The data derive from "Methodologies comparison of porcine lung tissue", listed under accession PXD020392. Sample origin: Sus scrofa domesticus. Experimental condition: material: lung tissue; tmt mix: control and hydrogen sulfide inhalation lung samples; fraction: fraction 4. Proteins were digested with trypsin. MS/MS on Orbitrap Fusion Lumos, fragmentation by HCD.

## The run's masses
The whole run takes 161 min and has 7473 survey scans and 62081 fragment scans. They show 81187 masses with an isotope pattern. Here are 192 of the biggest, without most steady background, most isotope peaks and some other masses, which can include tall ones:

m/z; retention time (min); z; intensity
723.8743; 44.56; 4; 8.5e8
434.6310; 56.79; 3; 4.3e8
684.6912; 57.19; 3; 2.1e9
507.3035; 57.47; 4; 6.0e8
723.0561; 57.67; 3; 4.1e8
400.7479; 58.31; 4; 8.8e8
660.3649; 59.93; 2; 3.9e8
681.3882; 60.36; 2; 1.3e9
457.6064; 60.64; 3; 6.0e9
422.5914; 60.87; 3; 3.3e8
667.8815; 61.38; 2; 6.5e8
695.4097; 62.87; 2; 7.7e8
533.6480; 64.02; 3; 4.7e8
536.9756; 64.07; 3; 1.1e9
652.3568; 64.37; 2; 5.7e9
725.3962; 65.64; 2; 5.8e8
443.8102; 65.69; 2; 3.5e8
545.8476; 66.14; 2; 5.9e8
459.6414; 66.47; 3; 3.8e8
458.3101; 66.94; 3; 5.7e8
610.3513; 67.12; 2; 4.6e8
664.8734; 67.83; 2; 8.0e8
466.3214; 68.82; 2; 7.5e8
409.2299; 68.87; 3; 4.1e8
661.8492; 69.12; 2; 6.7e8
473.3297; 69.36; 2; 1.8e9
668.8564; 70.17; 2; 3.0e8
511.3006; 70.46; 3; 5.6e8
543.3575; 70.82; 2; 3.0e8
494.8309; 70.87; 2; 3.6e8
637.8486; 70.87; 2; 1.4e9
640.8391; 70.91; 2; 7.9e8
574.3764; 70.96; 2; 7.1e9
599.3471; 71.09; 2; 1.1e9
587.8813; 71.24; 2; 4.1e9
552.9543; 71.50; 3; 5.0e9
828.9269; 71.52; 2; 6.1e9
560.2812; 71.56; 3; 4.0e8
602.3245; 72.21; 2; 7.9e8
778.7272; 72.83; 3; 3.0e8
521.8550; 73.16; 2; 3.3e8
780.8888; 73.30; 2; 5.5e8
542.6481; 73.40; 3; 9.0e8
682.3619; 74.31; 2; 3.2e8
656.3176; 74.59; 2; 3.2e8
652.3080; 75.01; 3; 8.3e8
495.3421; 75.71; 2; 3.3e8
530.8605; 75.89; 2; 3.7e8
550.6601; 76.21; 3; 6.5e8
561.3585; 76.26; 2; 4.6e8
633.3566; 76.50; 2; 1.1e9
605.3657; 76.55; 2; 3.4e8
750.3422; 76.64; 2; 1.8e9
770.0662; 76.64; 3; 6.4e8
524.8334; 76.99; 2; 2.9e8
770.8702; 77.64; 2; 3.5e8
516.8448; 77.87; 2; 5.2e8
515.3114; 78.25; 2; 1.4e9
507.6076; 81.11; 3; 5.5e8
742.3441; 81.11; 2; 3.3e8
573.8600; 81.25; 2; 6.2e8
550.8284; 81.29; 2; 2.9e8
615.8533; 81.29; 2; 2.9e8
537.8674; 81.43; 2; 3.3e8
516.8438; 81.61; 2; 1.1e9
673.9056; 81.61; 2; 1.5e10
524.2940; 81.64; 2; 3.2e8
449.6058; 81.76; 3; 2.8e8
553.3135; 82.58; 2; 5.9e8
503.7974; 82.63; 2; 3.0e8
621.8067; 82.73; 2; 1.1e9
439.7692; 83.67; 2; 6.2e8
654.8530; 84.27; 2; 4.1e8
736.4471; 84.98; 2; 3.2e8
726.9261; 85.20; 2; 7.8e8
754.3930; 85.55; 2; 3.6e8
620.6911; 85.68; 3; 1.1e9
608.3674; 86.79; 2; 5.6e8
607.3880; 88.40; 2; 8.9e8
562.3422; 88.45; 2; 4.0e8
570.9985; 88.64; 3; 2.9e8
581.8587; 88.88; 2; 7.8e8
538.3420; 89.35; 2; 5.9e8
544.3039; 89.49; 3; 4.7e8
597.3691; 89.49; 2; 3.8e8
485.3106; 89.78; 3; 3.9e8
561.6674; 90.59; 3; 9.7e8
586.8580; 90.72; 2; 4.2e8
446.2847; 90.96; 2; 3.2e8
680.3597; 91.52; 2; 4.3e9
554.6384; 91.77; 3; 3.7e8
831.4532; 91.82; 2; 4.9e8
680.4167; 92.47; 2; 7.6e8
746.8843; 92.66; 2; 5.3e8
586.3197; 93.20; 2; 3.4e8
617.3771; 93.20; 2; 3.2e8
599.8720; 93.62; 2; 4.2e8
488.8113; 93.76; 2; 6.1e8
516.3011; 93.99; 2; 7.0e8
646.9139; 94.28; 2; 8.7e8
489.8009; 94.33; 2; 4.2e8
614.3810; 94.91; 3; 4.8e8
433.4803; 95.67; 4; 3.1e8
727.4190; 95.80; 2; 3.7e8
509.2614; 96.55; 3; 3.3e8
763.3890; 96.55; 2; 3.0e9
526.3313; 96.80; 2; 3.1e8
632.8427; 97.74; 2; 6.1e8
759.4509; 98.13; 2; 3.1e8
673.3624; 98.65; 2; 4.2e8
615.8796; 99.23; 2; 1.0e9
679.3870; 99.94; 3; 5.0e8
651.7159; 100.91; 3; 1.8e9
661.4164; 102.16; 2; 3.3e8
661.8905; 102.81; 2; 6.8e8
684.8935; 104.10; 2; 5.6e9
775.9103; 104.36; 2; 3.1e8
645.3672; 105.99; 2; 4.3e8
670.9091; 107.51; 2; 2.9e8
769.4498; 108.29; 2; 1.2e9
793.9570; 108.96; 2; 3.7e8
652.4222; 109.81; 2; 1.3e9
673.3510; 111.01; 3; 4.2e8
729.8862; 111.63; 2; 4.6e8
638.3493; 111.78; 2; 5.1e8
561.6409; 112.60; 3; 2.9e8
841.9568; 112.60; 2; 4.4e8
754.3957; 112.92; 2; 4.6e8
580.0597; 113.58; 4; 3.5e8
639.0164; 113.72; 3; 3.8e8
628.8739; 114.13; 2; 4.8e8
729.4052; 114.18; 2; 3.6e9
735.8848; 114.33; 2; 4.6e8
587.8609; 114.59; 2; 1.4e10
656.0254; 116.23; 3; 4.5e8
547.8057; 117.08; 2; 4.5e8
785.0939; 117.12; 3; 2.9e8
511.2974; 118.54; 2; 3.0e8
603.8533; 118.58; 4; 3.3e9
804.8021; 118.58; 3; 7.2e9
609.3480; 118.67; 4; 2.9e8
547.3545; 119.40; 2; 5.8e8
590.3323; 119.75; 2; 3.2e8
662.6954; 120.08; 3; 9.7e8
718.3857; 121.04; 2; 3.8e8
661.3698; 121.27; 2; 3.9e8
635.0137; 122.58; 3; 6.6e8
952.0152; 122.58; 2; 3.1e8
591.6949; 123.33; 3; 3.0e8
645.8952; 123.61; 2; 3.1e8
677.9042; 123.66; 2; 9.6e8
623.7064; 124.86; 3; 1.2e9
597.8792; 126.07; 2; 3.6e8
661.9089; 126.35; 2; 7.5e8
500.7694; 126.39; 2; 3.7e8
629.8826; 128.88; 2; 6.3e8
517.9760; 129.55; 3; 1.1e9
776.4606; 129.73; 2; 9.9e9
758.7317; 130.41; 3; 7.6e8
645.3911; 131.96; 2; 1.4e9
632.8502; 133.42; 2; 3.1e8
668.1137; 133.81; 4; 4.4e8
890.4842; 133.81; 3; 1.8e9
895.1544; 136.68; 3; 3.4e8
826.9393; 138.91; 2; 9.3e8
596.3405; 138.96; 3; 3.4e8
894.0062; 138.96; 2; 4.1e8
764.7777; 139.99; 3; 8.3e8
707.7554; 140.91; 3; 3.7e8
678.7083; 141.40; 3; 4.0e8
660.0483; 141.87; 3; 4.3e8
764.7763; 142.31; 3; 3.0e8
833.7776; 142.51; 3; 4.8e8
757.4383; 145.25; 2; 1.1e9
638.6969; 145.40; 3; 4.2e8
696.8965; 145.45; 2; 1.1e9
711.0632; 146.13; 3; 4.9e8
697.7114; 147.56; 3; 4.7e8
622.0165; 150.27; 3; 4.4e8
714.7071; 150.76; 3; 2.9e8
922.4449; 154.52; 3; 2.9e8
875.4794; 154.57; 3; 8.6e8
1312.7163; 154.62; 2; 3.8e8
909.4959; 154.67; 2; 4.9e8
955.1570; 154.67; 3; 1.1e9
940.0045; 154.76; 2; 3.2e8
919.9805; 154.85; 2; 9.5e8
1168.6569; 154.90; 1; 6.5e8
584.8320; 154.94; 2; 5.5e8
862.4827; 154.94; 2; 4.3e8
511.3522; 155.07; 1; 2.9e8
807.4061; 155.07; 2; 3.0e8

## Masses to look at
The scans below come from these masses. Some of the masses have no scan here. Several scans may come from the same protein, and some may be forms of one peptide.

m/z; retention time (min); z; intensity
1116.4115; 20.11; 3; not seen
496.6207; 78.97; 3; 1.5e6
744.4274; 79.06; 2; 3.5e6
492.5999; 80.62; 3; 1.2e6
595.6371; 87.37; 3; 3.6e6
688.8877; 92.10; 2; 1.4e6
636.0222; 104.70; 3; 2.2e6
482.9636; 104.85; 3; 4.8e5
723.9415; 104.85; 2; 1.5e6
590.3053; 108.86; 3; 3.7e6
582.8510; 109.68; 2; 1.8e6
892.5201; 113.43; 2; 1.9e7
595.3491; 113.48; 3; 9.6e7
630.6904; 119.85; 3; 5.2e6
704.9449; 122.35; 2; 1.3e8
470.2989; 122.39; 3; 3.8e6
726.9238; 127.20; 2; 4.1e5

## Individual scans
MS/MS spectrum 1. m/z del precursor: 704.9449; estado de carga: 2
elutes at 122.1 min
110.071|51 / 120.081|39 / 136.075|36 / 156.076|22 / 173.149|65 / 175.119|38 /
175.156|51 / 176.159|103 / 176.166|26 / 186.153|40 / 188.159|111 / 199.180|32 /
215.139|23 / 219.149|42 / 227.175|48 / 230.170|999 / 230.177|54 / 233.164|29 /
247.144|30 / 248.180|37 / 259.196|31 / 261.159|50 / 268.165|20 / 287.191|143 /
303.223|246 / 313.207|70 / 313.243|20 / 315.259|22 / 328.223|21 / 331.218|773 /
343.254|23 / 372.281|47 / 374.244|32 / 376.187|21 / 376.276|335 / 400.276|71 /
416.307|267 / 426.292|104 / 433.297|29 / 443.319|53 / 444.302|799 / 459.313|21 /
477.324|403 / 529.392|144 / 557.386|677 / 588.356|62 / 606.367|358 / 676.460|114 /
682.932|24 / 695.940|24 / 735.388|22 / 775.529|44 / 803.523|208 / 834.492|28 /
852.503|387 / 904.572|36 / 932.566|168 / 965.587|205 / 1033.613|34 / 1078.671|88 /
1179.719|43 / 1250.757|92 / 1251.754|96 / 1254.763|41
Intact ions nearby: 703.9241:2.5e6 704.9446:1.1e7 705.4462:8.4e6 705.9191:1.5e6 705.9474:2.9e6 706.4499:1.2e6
Match: [+229.1629]-TIIFVETK[+229.1629] 99%
Protein: RNA helicase (DDX17, A0A8D0V9F7)
Annotated peaks: 120.081 = F immonium, 199.180 = int. II-CO, 219.149 = int. FV-CO, 227.175 = int. II, 230.170 = whole tag, 233.164 = int. IF-CO, 247.144 = int. FV, 261.159 = int. IF, 303.223 = a1, 331.218 = b1, 374.244 = int. IIF, 376.187 = int. FVE, 376.276 = y1, 416.307 = a2, 426.292 = b2-H2O, 444.302 = b2, 459.313 = y2-H2O, 477.324 = y2, 529.392 = a3, 557.386 = b3, 588.356 = y3-H2O, 606.367 = y3, 695.940 = p-H2O^2, 775.529 = a5, 803.523 = b5, 834.492 = y5-H2O, 852.503 = y5, 904.572 = a6, 932.566 = b6, 965.587 = y6, 1033.613 = b7, 1078.671 = y7

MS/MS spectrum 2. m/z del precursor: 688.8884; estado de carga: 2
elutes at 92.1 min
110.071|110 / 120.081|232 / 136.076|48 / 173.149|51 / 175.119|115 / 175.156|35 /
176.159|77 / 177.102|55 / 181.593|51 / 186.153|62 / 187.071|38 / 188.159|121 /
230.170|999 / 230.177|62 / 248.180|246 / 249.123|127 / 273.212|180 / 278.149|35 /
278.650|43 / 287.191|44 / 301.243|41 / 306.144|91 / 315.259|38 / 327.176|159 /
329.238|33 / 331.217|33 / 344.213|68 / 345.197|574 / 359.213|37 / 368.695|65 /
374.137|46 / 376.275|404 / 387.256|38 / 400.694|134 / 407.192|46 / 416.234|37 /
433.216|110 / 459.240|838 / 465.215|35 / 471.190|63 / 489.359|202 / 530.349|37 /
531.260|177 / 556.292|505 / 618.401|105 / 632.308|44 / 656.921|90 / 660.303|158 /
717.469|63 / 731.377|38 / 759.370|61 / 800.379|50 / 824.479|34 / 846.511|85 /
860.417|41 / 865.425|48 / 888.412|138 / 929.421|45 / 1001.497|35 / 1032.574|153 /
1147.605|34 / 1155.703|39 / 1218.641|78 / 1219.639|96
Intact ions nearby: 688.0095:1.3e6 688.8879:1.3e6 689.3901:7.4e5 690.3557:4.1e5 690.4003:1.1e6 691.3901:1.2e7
Match: [+229.1629]-DADEDLLK[+229.1629] 99%
Protein: Uncharacterized protein (TATDN2, A0A8D0N9T4)
Annotated peaks: 230.170 = whole tag, 345.197 = b1, 376.275 = y1, 416.234 = b2, 489.359 = y2, 531.260 = b3, 632.308 = a4, 660.303 = b4, 717.469 = y4, 846.511 = y5, 860.417 = a6, 888.412 = b6, 1001.497 = b7, 1032.574 = y7

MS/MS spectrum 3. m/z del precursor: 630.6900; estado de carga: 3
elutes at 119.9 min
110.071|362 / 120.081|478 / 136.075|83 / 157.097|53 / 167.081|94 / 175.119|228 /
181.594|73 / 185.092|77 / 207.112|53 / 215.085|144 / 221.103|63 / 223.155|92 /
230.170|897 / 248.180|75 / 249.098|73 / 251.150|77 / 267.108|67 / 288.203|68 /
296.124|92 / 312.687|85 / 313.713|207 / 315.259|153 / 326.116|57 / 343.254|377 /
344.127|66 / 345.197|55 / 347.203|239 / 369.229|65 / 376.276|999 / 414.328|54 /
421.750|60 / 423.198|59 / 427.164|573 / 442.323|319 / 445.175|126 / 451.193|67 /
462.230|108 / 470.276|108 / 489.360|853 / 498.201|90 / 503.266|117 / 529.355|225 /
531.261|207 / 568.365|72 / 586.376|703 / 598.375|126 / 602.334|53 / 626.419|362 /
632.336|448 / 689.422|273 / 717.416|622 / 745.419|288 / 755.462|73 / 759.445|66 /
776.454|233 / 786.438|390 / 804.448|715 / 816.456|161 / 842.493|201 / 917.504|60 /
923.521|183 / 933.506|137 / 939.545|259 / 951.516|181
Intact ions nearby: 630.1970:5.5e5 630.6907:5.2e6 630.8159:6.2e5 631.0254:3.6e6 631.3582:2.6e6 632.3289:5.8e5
Match: [+229.1629]-LVSGMSFPSEHLK[+229.1629] 99%
Protein: Gasdermin D (GSDMD, A0A4X1UWH7)
Annotated peaks: 110.071 = H immonium, 120.081 = F immonium, 157.097 = int. PS-CO, 167.081 = int. PS-H2O, 185.092 = int. PS, 223.155 = int. HL-CO, 230.170 = whole tag, 249.098 = int. EH-H2O, 251.150 = int. HL, 267.108 = int. EH, 313.713 = y3^2, 315.259 = a1, 343.254 = b1, 369.229 = y4-H2O^2, 376.276 = y1, 414.328 = a2, 421.750 = y5^2, 442.323 = b2, 451.193 = int. PSEH, 470.276 = y6^2, 489.360 = y2, 529.355 = b3, 568.365 = b4-H2O, 586.376 = b4, 626.419 = y3, 689.422 = a5, 717.416 = b5, 755.462 = y4, 776.454 = a6, 786.438 = b6-H2O, 804.448 = b6, 842.493 = y5, 923.521 = a7, 933.506 = b7-H2O, 939.545 = y6, 951.516 = b7

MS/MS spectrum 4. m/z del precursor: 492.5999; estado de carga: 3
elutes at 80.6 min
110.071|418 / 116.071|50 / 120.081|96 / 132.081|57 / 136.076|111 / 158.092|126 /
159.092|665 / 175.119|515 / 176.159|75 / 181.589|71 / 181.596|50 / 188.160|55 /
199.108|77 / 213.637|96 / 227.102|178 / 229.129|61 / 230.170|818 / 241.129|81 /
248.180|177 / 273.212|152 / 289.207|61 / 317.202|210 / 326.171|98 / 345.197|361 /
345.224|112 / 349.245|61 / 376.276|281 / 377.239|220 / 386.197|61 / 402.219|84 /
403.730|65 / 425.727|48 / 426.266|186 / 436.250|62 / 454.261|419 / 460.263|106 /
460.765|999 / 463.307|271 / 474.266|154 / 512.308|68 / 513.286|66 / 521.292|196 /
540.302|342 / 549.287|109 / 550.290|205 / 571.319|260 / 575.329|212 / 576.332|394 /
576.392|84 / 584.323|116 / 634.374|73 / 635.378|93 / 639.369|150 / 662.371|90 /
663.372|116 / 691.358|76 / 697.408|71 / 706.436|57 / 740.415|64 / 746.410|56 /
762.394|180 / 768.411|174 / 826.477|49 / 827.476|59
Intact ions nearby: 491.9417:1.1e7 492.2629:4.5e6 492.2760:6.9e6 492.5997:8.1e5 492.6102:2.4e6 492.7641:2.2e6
Match: [+229.1629]-FYVEHPEVAR 99%
Protein: RNA helicase (DDX17, A0A8D0V9F7)
Annotated peaks: 110.071 = H immonium, 120.081 = F immonium, 136.076 = Y immonium, 158.092 = y1-NH3, 175.119 = y1, 229.129 = y2-NH3, 230.170 = whole tag, 326.171 = int. PEV, 345.224 = y3, 349.245 = a1, 377.239 = b1, 474.266 = y4, 512.308 = a2, 540.302 = b2, 571.319 = y5, 639.369 = b3, 691.358 = y6-NH3, 740.415 = a4, 768.411 = b4

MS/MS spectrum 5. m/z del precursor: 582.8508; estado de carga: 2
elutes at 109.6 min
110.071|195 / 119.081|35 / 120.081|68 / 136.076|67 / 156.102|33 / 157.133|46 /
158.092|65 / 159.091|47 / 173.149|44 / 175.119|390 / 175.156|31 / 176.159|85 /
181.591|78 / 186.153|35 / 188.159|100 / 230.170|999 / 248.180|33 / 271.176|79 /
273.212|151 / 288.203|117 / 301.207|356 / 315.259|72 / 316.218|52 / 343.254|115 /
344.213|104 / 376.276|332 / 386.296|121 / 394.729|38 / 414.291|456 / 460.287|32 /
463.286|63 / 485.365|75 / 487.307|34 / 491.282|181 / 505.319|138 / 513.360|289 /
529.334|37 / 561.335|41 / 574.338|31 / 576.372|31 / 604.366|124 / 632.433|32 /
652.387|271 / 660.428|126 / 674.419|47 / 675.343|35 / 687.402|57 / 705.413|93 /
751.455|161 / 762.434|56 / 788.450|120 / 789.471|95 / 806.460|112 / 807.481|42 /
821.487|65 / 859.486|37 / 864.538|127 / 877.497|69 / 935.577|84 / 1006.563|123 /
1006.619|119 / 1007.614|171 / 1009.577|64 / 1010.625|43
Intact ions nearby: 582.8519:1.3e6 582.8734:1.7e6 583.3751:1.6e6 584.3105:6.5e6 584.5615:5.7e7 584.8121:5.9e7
Match: [+229.1629]-NFLTTAIR 99%
Protein: Sterol-4-alpha-carboxylate 3-dehydrogenase, decarboxylating (NSDHL, A0A8D0PJG2)
Annotated peaks: 120.081 = F immonium, 158.092 = y1-NH3, 175.119 = y1, 230.170 = whole tag, 271.176 = y2-NH3, 288.203 = y2, 316.218 = a1, 344.213 = b1, 460.287 = y4, 463.286 = a2, 491.282 = b2, 561.335 = y5, 574.338 = p-NH3^2, 576.372 = a3, 604.366 = b3, 674.419 = y6, 687.402 = b4-H2O, 705.413 = b4, 788.450 = b5-H2O, 806.460 = b5, 821.487 = y7, 859.486 = b6-H2O, 877.497 = b6

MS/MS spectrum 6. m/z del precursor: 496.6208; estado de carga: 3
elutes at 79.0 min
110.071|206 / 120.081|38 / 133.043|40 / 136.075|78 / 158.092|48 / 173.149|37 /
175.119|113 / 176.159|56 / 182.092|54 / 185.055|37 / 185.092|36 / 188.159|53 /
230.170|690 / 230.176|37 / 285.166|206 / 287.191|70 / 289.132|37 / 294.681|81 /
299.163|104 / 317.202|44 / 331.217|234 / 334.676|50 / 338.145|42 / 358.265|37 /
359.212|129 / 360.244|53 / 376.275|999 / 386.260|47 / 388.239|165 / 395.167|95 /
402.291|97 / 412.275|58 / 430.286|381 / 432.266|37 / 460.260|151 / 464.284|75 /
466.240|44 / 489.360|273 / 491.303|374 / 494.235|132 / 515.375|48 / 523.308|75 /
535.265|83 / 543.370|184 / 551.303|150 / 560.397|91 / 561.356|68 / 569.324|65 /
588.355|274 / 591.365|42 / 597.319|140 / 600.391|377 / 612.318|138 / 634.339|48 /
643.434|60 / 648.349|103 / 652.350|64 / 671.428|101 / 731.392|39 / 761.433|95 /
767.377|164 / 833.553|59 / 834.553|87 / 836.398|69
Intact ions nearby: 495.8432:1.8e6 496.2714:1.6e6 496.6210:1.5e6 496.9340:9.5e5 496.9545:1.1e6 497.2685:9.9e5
Match: [+229.1629]-TVLGANDPDK[+229.1629] 99%
Protein: Sterol-4-alpha-carboxylate 3-dehydrogenase, decarboxylating (NSDHL, A0A8D0PJG2)
Annotated peaks: 230.170 = whole tag, 294.681 = y3^2, 331.217 = b1, 358.265 = y1-H2O, 376.275 = y1, 402.291 = a2, 412.275 = b2-H2O, 430.286 = b2, 491.303 = y2, 515.375 = a3, 543.370 = b3, 588.355 = y3, 600.391 = b4, 643.434 = a5, 671.428 = b5
Further peaks fit a co-eluting peptide: [+229.1629]-GTYTDC[+57.0215]AIK[+229.1629], 3+, precursor 496.27. Ions: 388.239 = b2, 489.360 = y2, 551.303 = b3, 560.397 = y3, 652.350 = b4, 767.377 = b5

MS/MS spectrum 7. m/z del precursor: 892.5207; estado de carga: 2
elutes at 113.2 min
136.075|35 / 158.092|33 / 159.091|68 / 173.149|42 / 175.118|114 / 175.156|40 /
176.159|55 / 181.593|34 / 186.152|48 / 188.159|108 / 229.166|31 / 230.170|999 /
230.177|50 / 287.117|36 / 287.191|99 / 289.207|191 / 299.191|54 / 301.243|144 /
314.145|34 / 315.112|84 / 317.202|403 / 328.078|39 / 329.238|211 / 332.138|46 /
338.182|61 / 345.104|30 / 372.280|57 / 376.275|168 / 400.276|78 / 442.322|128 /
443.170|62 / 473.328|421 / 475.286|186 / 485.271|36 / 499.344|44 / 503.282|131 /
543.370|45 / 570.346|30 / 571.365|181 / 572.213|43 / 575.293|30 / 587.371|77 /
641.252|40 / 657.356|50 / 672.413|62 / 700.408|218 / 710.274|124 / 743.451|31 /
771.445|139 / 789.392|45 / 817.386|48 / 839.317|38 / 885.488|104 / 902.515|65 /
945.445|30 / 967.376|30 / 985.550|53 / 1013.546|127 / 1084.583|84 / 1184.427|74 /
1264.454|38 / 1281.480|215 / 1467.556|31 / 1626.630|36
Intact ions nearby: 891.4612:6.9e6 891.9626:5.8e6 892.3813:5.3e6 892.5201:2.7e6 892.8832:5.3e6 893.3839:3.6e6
Match: [+229.1629]-VLEEANQAINPK[+229.1629] 99%
Protein: RNA helicase (DDX17, A0A8D0V9F7)
Annotated peaks: 230.170 = whole tag, 301.243 = a1, 314.145 = int. ANQ, 329.238 = b1, 376.275 = y1, 442.322 = b2, 473.328 = y2, 543.370 = a3, 570.346 = y3-NH3, 571.365 = b3, 587.371 = y3, 672.413 = a4, 700.408 = b4, 743.451 = a5, 771.445 = b5, 885.488 = b6, 985.550 = a7, 1013.546 = b7, 1084.583 = b8

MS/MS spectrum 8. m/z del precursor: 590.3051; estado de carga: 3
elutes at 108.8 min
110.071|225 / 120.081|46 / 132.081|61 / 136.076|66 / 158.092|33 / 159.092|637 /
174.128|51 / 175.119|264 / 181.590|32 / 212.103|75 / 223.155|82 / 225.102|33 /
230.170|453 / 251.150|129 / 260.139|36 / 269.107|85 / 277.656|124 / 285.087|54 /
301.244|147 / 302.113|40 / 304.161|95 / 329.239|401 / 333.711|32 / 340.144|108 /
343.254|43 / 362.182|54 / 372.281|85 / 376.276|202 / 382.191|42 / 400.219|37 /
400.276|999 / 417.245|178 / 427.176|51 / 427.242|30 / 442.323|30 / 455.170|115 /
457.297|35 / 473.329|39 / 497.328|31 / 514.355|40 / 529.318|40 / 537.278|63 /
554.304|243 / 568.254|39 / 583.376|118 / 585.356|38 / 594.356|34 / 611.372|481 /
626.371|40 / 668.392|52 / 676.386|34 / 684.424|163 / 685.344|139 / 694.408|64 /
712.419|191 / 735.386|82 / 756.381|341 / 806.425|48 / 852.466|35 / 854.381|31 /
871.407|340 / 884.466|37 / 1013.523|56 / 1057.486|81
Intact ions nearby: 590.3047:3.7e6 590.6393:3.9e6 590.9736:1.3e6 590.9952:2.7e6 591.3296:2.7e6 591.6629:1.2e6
Match: [+229.1629]-VAPNTWDAMHLER 99%
Protein: Gasdermin D (GSDMD, A0A4X1UWH7)
Annotated peaks: 110.071 = H immonium, 158.092 = y1-NH3, 159.092 = W immonium, 175.119 = y1, 212.103 = int. PN, 223.155 = int. HL-CO, 230.170 = whole tag, 251.150 = int. HL, 269.107 = int. MH, 277.656 = y4^2, 301.244 = a1, 302.113 = int. WD, 304.161 = y2, 329.239 = b1, 340.144 = int. AMH, 372.281 = a2, 382.191 = int. MHL, 400.219 = y3-NH3, 400.276 = b2, 417.245 = y3, 455.170 = int. DAMH, 497.328 = b3, 537.278 = y4-NH3, 554.304 = y4, 583.376 = a4, 611.372 = b4, 684.424 = a5, 685.344 = y5, 694.408 = b5-H2O, 712.419 = b5, 756.381 = y6, 854.381 = y7-NH3, 871.407 = y7, 1013.523 = b7, 1057.486 = y8

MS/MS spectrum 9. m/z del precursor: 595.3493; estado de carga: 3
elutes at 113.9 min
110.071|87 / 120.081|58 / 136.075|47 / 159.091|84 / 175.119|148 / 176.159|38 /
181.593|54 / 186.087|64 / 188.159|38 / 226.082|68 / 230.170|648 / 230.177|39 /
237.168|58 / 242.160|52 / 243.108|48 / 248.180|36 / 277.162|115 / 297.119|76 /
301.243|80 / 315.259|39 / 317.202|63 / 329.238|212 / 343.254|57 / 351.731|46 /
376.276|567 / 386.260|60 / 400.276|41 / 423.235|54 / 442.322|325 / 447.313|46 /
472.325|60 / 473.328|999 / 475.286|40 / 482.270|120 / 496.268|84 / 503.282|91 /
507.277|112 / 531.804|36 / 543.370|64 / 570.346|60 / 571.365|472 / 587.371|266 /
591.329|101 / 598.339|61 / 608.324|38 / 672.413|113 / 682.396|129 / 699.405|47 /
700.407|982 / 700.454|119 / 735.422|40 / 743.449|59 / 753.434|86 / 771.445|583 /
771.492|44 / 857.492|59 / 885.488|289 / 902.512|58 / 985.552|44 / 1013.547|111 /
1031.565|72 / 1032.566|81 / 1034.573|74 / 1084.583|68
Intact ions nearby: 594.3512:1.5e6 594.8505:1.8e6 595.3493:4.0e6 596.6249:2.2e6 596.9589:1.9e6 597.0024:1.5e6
Same neutral mass as scan 7, at another charge. The peaks in common include that scan's b4, b5, b6, b7, b8, y1, y2 and y3.
Match: [+229.1629]-VLEEANQAINPK[+229.1629] 99%
Protein: RNA helicase (DDX17, A0A8D0V9F7)
Annotated peaks: 186.087 = int. AN, 230.170 = whole tag, 237.168 = y2^2, 243.108 = int. NQ, 301.243 = a1, 329.238 = b1, 376.276 = y1, 442.322 = b2, 473.328 = y2, 543.370 = a3, 570.346 = y3-NH3, 571.365 = b3, 587.371 = y3, 598.339 = y9-H2O^2, 672.413 = a4, 682.396 = b4-H2O, 700.407 = b4, 700.454 = y4, 743.449 = a5, 753.434 = b5-H2O, 771.445 = b5, 771.492 = y5, 857.492 = a6, 885.488 = b6, 985.552 = a7, 1013.547 = b7, 1084.583 = b8

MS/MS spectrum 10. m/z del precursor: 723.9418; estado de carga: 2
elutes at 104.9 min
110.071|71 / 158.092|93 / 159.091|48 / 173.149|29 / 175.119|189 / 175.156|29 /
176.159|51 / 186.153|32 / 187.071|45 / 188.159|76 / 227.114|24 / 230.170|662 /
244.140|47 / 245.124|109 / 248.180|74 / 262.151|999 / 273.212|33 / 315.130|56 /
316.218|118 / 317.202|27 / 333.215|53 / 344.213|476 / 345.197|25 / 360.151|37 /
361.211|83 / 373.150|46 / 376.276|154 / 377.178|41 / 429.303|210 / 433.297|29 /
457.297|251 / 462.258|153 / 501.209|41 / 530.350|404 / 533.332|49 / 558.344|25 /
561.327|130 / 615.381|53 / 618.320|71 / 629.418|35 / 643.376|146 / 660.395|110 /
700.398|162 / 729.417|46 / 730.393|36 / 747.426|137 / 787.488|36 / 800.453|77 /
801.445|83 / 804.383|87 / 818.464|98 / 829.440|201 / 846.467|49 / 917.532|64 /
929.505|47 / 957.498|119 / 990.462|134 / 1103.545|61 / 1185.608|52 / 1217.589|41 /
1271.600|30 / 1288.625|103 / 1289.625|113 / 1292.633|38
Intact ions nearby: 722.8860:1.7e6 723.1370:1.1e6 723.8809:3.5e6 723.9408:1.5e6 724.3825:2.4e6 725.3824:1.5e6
Match: [+229.1629]-MTVVSAVPGK[+229.1629] 99%
Protein: Acyl-coenzyme A thioesterase 13 (ACOT13, A0A8D2BPI2)
Annotated peaks: 230.170 = whole tag, 333.215 = a1, 361.211 = b1, 376.276 = y1, 433.297 = y2, 462.258 = b2, 530.350 = y3, 533.332 = a3, 561.327 = b3, 629.418 = y4, 660.395 = b4, 729.417 = b5-H2O, 747.426 = b5, 787.488 = y6, 800.453 = b6-H2O, 818.464 = b6, 917.532 = b7
Further peaks fit a co-eluting peptide: [+229.1629]-NIWGEQIDSR, 2+, precursor 723.88. Ions: 175.119 = y1, 262.151 = y2, 377.178 = y3, 457.297 = b2, 618.320 = y5, 643.376 = b3, 700.398 = b4, 804.383 = y7, 829.440 = b5, 957.498 = b6, 990.462 = y8, 1103.545 = y9, 1185.608 = b8

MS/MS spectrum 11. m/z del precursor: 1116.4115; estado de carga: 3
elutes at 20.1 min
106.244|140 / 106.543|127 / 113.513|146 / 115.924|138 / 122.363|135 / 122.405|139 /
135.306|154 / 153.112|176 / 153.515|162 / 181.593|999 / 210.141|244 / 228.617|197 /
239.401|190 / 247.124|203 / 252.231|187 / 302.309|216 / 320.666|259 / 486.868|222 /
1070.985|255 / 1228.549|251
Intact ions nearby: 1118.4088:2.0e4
Match: not identified

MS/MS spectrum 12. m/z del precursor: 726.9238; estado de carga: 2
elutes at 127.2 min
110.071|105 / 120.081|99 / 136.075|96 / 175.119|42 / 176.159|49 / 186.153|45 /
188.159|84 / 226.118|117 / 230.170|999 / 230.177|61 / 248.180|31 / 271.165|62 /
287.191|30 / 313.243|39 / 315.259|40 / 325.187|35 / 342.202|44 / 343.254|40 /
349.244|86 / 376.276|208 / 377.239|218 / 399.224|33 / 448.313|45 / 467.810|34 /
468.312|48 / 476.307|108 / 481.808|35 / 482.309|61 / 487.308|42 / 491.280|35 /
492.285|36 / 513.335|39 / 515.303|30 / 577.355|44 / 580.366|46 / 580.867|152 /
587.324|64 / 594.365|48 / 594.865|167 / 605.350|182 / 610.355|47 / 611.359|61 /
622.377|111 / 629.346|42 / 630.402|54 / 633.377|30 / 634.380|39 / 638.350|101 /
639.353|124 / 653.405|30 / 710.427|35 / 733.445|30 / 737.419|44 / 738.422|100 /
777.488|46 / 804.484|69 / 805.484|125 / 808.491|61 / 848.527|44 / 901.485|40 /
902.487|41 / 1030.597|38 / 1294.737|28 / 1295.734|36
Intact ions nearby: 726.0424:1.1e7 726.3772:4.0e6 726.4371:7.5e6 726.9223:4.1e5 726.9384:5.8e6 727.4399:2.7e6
Match: [+229.1629]-IEDIETFK[+229.1629] 55%; else something unlisted 45%
Protein: Glutamine and serine rich 1 (QSER1, A0A8D0MEI3), if the peptide is right
Annotated peaks: 120.081 = F immonium, 230.170 = whole tag, 315.259 = a1, 343.254 = b1, 376.276 = y1, 491.280 = y6^2, 587.324 = b3

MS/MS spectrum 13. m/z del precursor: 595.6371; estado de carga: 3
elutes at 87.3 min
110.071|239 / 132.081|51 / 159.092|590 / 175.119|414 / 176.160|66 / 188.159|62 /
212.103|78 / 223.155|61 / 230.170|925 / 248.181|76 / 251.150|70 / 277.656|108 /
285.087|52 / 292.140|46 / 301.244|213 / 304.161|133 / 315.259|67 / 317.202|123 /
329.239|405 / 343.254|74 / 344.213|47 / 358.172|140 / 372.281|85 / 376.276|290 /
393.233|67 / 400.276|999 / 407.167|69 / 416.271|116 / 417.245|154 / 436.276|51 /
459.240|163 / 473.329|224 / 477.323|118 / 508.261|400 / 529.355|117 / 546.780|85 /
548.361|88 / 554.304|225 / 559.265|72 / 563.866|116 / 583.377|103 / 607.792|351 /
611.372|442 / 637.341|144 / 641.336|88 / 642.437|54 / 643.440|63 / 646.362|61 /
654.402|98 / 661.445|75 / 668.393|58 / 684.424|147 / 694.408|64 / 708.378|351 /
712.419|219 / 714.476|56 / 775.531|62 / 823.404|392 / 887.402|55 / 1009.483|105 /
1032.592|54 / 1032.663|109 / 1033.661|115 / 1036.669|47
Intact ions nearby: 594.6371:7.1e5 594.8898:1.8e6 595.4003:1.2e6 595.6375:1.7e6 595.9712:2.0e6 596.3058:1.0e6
Against scan 8, the neutral mass is about 16.00 Da heavier. The peaks in common include scan 8's b2, b4, b5, y1, y2, y3, y4 and y4^2. Shifted by that mass: that scan's y7 to 887.402.
Match: [+229.1629]-VAPNTWDAM[+15.9949]HLER 99%
Protein: Gasdermin D (GSDMD, A0A4X1UWH7)
Annotated peaks: 110.071 = H immonium, 159.092 = W immonium, 175.119 = y1, 212.103 = int. PN, 223.155 = int. HL-CO, 230.170 = whole tag, 251.150 = int. HL, 277.656 = y4^2, 301.244 = a1, 304.161 = y2, 329.239 = b1, 372.281 = a2, 400.276 = b2, 417.245 = y3, 554.304 = y4, 583.377 = a4, 611.372 = b4, 637.341 = y5-CH4SO, 684.424 = a5, 694.408 = b5-H2O, 708.378 = y6-CH4SO, 712.419 = b5, 823.404 = y7-CH4SO, 887.402 = y7, 1009.483 = y8-CH4SO

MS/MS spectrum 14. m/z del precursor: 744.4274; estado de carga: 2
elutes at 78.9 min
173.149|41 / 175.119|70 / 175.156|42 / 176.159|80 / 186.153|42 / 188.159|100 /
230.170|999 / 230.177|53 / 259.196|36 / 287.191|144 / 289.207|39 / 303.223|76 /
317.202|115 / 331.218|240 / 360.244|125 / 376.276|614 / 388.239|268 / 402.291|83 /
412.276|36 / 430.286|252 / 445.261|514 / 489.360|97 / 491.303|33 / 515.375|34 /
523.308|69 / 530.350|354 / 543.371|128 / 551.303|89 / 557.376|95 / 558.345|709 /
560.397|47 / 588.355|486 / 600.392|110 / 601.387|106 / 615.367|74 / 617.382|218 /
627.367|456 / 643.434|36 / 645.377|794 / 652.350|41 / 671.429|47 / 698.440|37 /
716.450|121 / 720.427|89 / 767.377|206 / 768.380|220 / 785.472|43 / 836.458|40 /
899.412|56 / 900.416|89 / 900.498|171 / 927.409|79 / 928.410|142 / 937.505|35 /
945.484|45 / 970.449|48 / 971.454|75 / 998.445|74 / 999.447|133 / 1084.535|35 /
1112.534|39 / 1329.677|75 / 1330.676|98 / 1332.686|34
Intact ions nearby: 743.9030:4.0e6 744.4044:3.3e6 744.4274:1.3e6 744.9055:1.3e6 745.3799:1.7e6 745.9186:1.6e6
The same neutral mass as scan 6, at another charge and at about the same time. Recurring here: that scan's b1, b2, b3, b4, b5, y1, y2 and y3.
Match: [+229.1629]-TVLGANDPDK[+229.1629] 99%
Protein: Sterol-4-alpha-carboxylate 3-dehydrogenase, decarboxylating (NSDHL, A0A8D0PJG2)
Annotated peaks: 230.170 = whole tag, 303.223 = a1, 331.218 = b1, 376.276 = y1, 402.291 = a2, 412.276 = b2-H2O, 430.286 = b2, 491.303 = y2, 515.375 = a3, 543.371 = b3, 588.355 = y3, 600.392 = b4, 643.434 = a5, 671.429 = b5, 785.472 = b6, 900.498 = b7, 945.484 = y7
Further peaks fit a co-eluting peptide: [+229.1629]-GTYTDC[+57.0215]AIK[+229.1629], 2+, precursor 743.90. Ions: 388.239 = b2, 489.360 = y2, 551.303 = b3, 560.397 = y3, 652.350 = b4, 720.427 = y4, 767.377 = b5, 927.409 = b6, 998.445 = b7

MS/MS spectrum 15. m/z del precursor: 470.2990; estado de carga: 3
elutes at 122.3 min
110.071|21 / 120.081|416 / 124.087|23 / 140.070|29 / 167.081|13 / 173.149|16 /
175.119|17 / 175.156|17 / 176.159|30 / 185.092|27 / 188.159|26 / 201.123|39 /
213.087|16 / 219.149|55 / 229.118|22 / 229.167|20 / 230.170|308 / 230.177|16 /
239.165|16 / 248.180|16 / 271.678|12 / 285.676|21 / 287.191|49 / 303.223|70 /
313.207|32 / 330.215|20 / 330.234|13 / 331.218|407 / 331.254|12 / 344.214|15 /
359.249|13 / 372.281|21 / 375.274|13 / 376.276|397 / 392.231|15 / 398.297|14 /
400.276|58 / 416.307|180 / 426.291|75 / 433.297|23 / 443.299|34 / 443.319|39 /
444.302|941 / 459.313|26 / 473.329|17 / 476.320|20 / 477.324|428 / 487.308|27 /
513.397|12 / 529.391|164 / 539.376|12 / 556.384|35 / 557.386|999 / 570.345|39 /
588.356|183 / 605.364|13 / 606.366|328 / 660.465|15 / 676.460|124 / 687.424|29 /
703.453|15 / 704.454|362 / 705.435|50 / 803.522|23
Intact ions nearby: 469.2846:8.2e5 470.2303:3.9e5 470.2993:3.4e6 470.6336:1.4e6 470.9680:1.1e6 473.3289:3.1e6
Same neutral mass as scan 1, in a different charge state and at about the same time. Recurring here: that scan's b1, b2, b3, b5, y1, y2 and y3.
Match: [+229.1629]-TIIFVETK[+229.1629] 99%
Protein: RNA helicase (DDX17, A0A8D0V9F7)
Annotated peaks: 120.081 = F immonium, 201.123 = int. VE-CO, 229.118 = int. VE, 230.170 = whole tag, 239.165 = y2^2, 303.223 = a1, 331.218 = b1, 344.214 = y4-H2O^2, 359.249 = y1-NH3, 376.276 = y1, 416.307 = a2, 426.291 = b2-H2O, 444.302 = b2, 459.313 = y2-H2O, 477.324 = y2, 529.391 = a3, 539.376 = b3-H2O, 557.386 = b3, 588.356 = y3-H2O, 606.366 = y3, 676.460 = a4, 687.424 = y4-H2O, 704.454 = b4, 705.435 = y4, 803.522 = b5

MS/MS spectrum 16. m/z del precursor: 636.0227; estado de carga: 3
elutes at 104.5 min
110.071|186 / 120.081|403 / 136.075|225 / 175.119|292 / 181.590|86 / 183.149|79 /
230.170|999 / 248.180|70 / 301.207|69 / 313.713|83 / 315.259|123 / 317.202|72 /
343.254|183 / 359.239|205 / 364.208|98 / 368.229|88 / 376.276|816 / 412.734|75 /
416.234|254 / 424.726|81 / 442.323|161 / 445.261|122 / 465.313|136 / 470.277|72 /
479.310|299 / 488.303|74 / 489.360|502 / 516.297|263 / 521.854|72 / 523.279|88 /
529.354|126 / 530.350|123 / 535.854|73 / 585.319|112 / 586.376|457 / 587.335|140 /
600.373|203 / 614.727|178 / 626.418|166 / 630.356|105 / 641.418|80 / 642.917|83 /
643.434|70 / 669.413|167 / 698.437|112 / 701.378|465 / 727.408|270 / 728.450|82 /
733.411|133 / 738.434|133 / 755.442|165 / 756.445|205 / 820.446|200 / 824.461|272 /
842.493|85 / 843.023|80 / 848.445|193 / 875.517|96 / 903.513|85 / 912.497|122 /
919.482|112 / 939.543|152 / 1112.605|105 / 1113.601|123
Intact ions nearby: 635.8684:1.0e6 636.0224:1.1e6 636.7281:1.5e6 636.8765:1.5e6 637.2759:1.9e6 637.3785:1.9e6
Relative to scan 3, this peptide measures about 16.00 Da heavier. The peaks in common include scan 3's b4, y1, y2, y3, y3^2, y5, y6 and y6^2. Moved by the same mass: scan 3's b5 to 733.411, b6 to 820.446.
Match: [+229.1629]-LVSGM[+15.9949]SFPSEHLK[+229.1629] 99%
Protein: Gasdermin D (GSDMD, A0A4X1UWH7)
Annotated peaks: 110.071 = H immonium, 120.081 = F immonium, 230.170 = whole tag, 313.713 = y3^2, 315.259 = a1, 343.254 = b1, 376.276 = y1, 442.323 = b2, 470.277 = y6^2, 489.360 = y2, 529.354 = b3, 586.376 = b4, 626.418 = y3, 669.413 = b5-CH4SO, 733.411 = b5, 738.434 = y4-NH3, 756.445 = b6-CH4SO, 820.446 = b6, 842.493 = y5, 903.513 = b7-CH4SO, 939.543 = y6

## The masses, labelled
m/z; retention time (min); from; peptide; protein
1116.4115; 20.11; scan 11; unknown; -
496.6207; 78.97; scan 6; [+229.1629]-TVLGANDPDK[+229.1629]; NSDHL
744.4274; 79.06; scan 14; [+229.1629]-TVLGANDPDK[+229.1629]; NSDHL
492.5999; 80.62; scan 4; [+229.1629]-FYVEHPEVAR; DDX17
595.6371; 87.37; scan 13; [+229.1629]-VAPNTWDAM[+15.9949]HLER; GSDMD
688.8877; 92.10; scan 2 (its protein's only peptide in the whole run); [+229.1629]-DADEDLLK[+229.1629]; TATDN2 (rests on one peptide)
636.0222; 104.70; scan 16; [+229.1629]-LVSGM[+15.9949]SFPSEHLK[+229.1629]; GSDMD
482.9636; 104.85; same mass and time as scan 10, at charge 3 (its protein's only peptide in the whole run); [+229.1629]-MTVVSAVPGK[+229.1629]; ACOT13 (rests on one peptide)
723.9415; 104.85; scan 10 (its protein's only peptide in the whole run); [+229.1629]-MTVVSAVPGK[+229.1629]; ACOT13 (rests on one peptide)
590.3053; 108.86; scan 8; [+229.1629]-VAPNTWDAMHLER; GSDMD
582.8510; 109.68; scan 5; [+229.1629]-NFLTTAIR; NSDHL
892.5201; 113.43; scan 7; [+229.1629]-VLEEANQAINPK[+229.1629]; DDX17
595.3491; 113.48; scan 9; [+229.1629]-VLEEANQAINPK[+229.1629]; DDX17
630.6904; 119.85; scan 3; [+229.1629]-LVSGMSFPSEHLK[+229.1629]; GSDMD
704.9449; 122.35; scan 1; [+229.1629]-TIIFVETK[+229.1629]; DDX17
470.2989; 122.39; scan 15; [+229.1629]-TIIFVETK[+229.1629]; DDX17
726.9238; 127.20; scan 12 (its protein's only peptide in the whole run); [+229.1629]-IEDIETFK[+229.1629] (uncertain); QSER1, if the peptide is right (rests on one peptide)

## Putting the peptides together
- Scans 1, 4, 7, 9 and 15: 3 peptides of RNA helicase (DDX17, A0A8D0V9F7). These scans cover residues 134-143, 421-428 and 536-547 of its 729 residues.
- Scans 3, 8, 13 and 16: 2 peptides of Gasdermin D (GSDMD, A0A4X1UWH7). These scans cover residues 125-137 and 263-275 of its 605 residues.
- Scans 5, 6 and 14: 2 peptides of Sterol-4-alpha-carboxylate 3-dehydrogenase, decarboxylating (NSDHL, A0A8D0PJG2). These scans cover residues 182-199 of its 373 residues.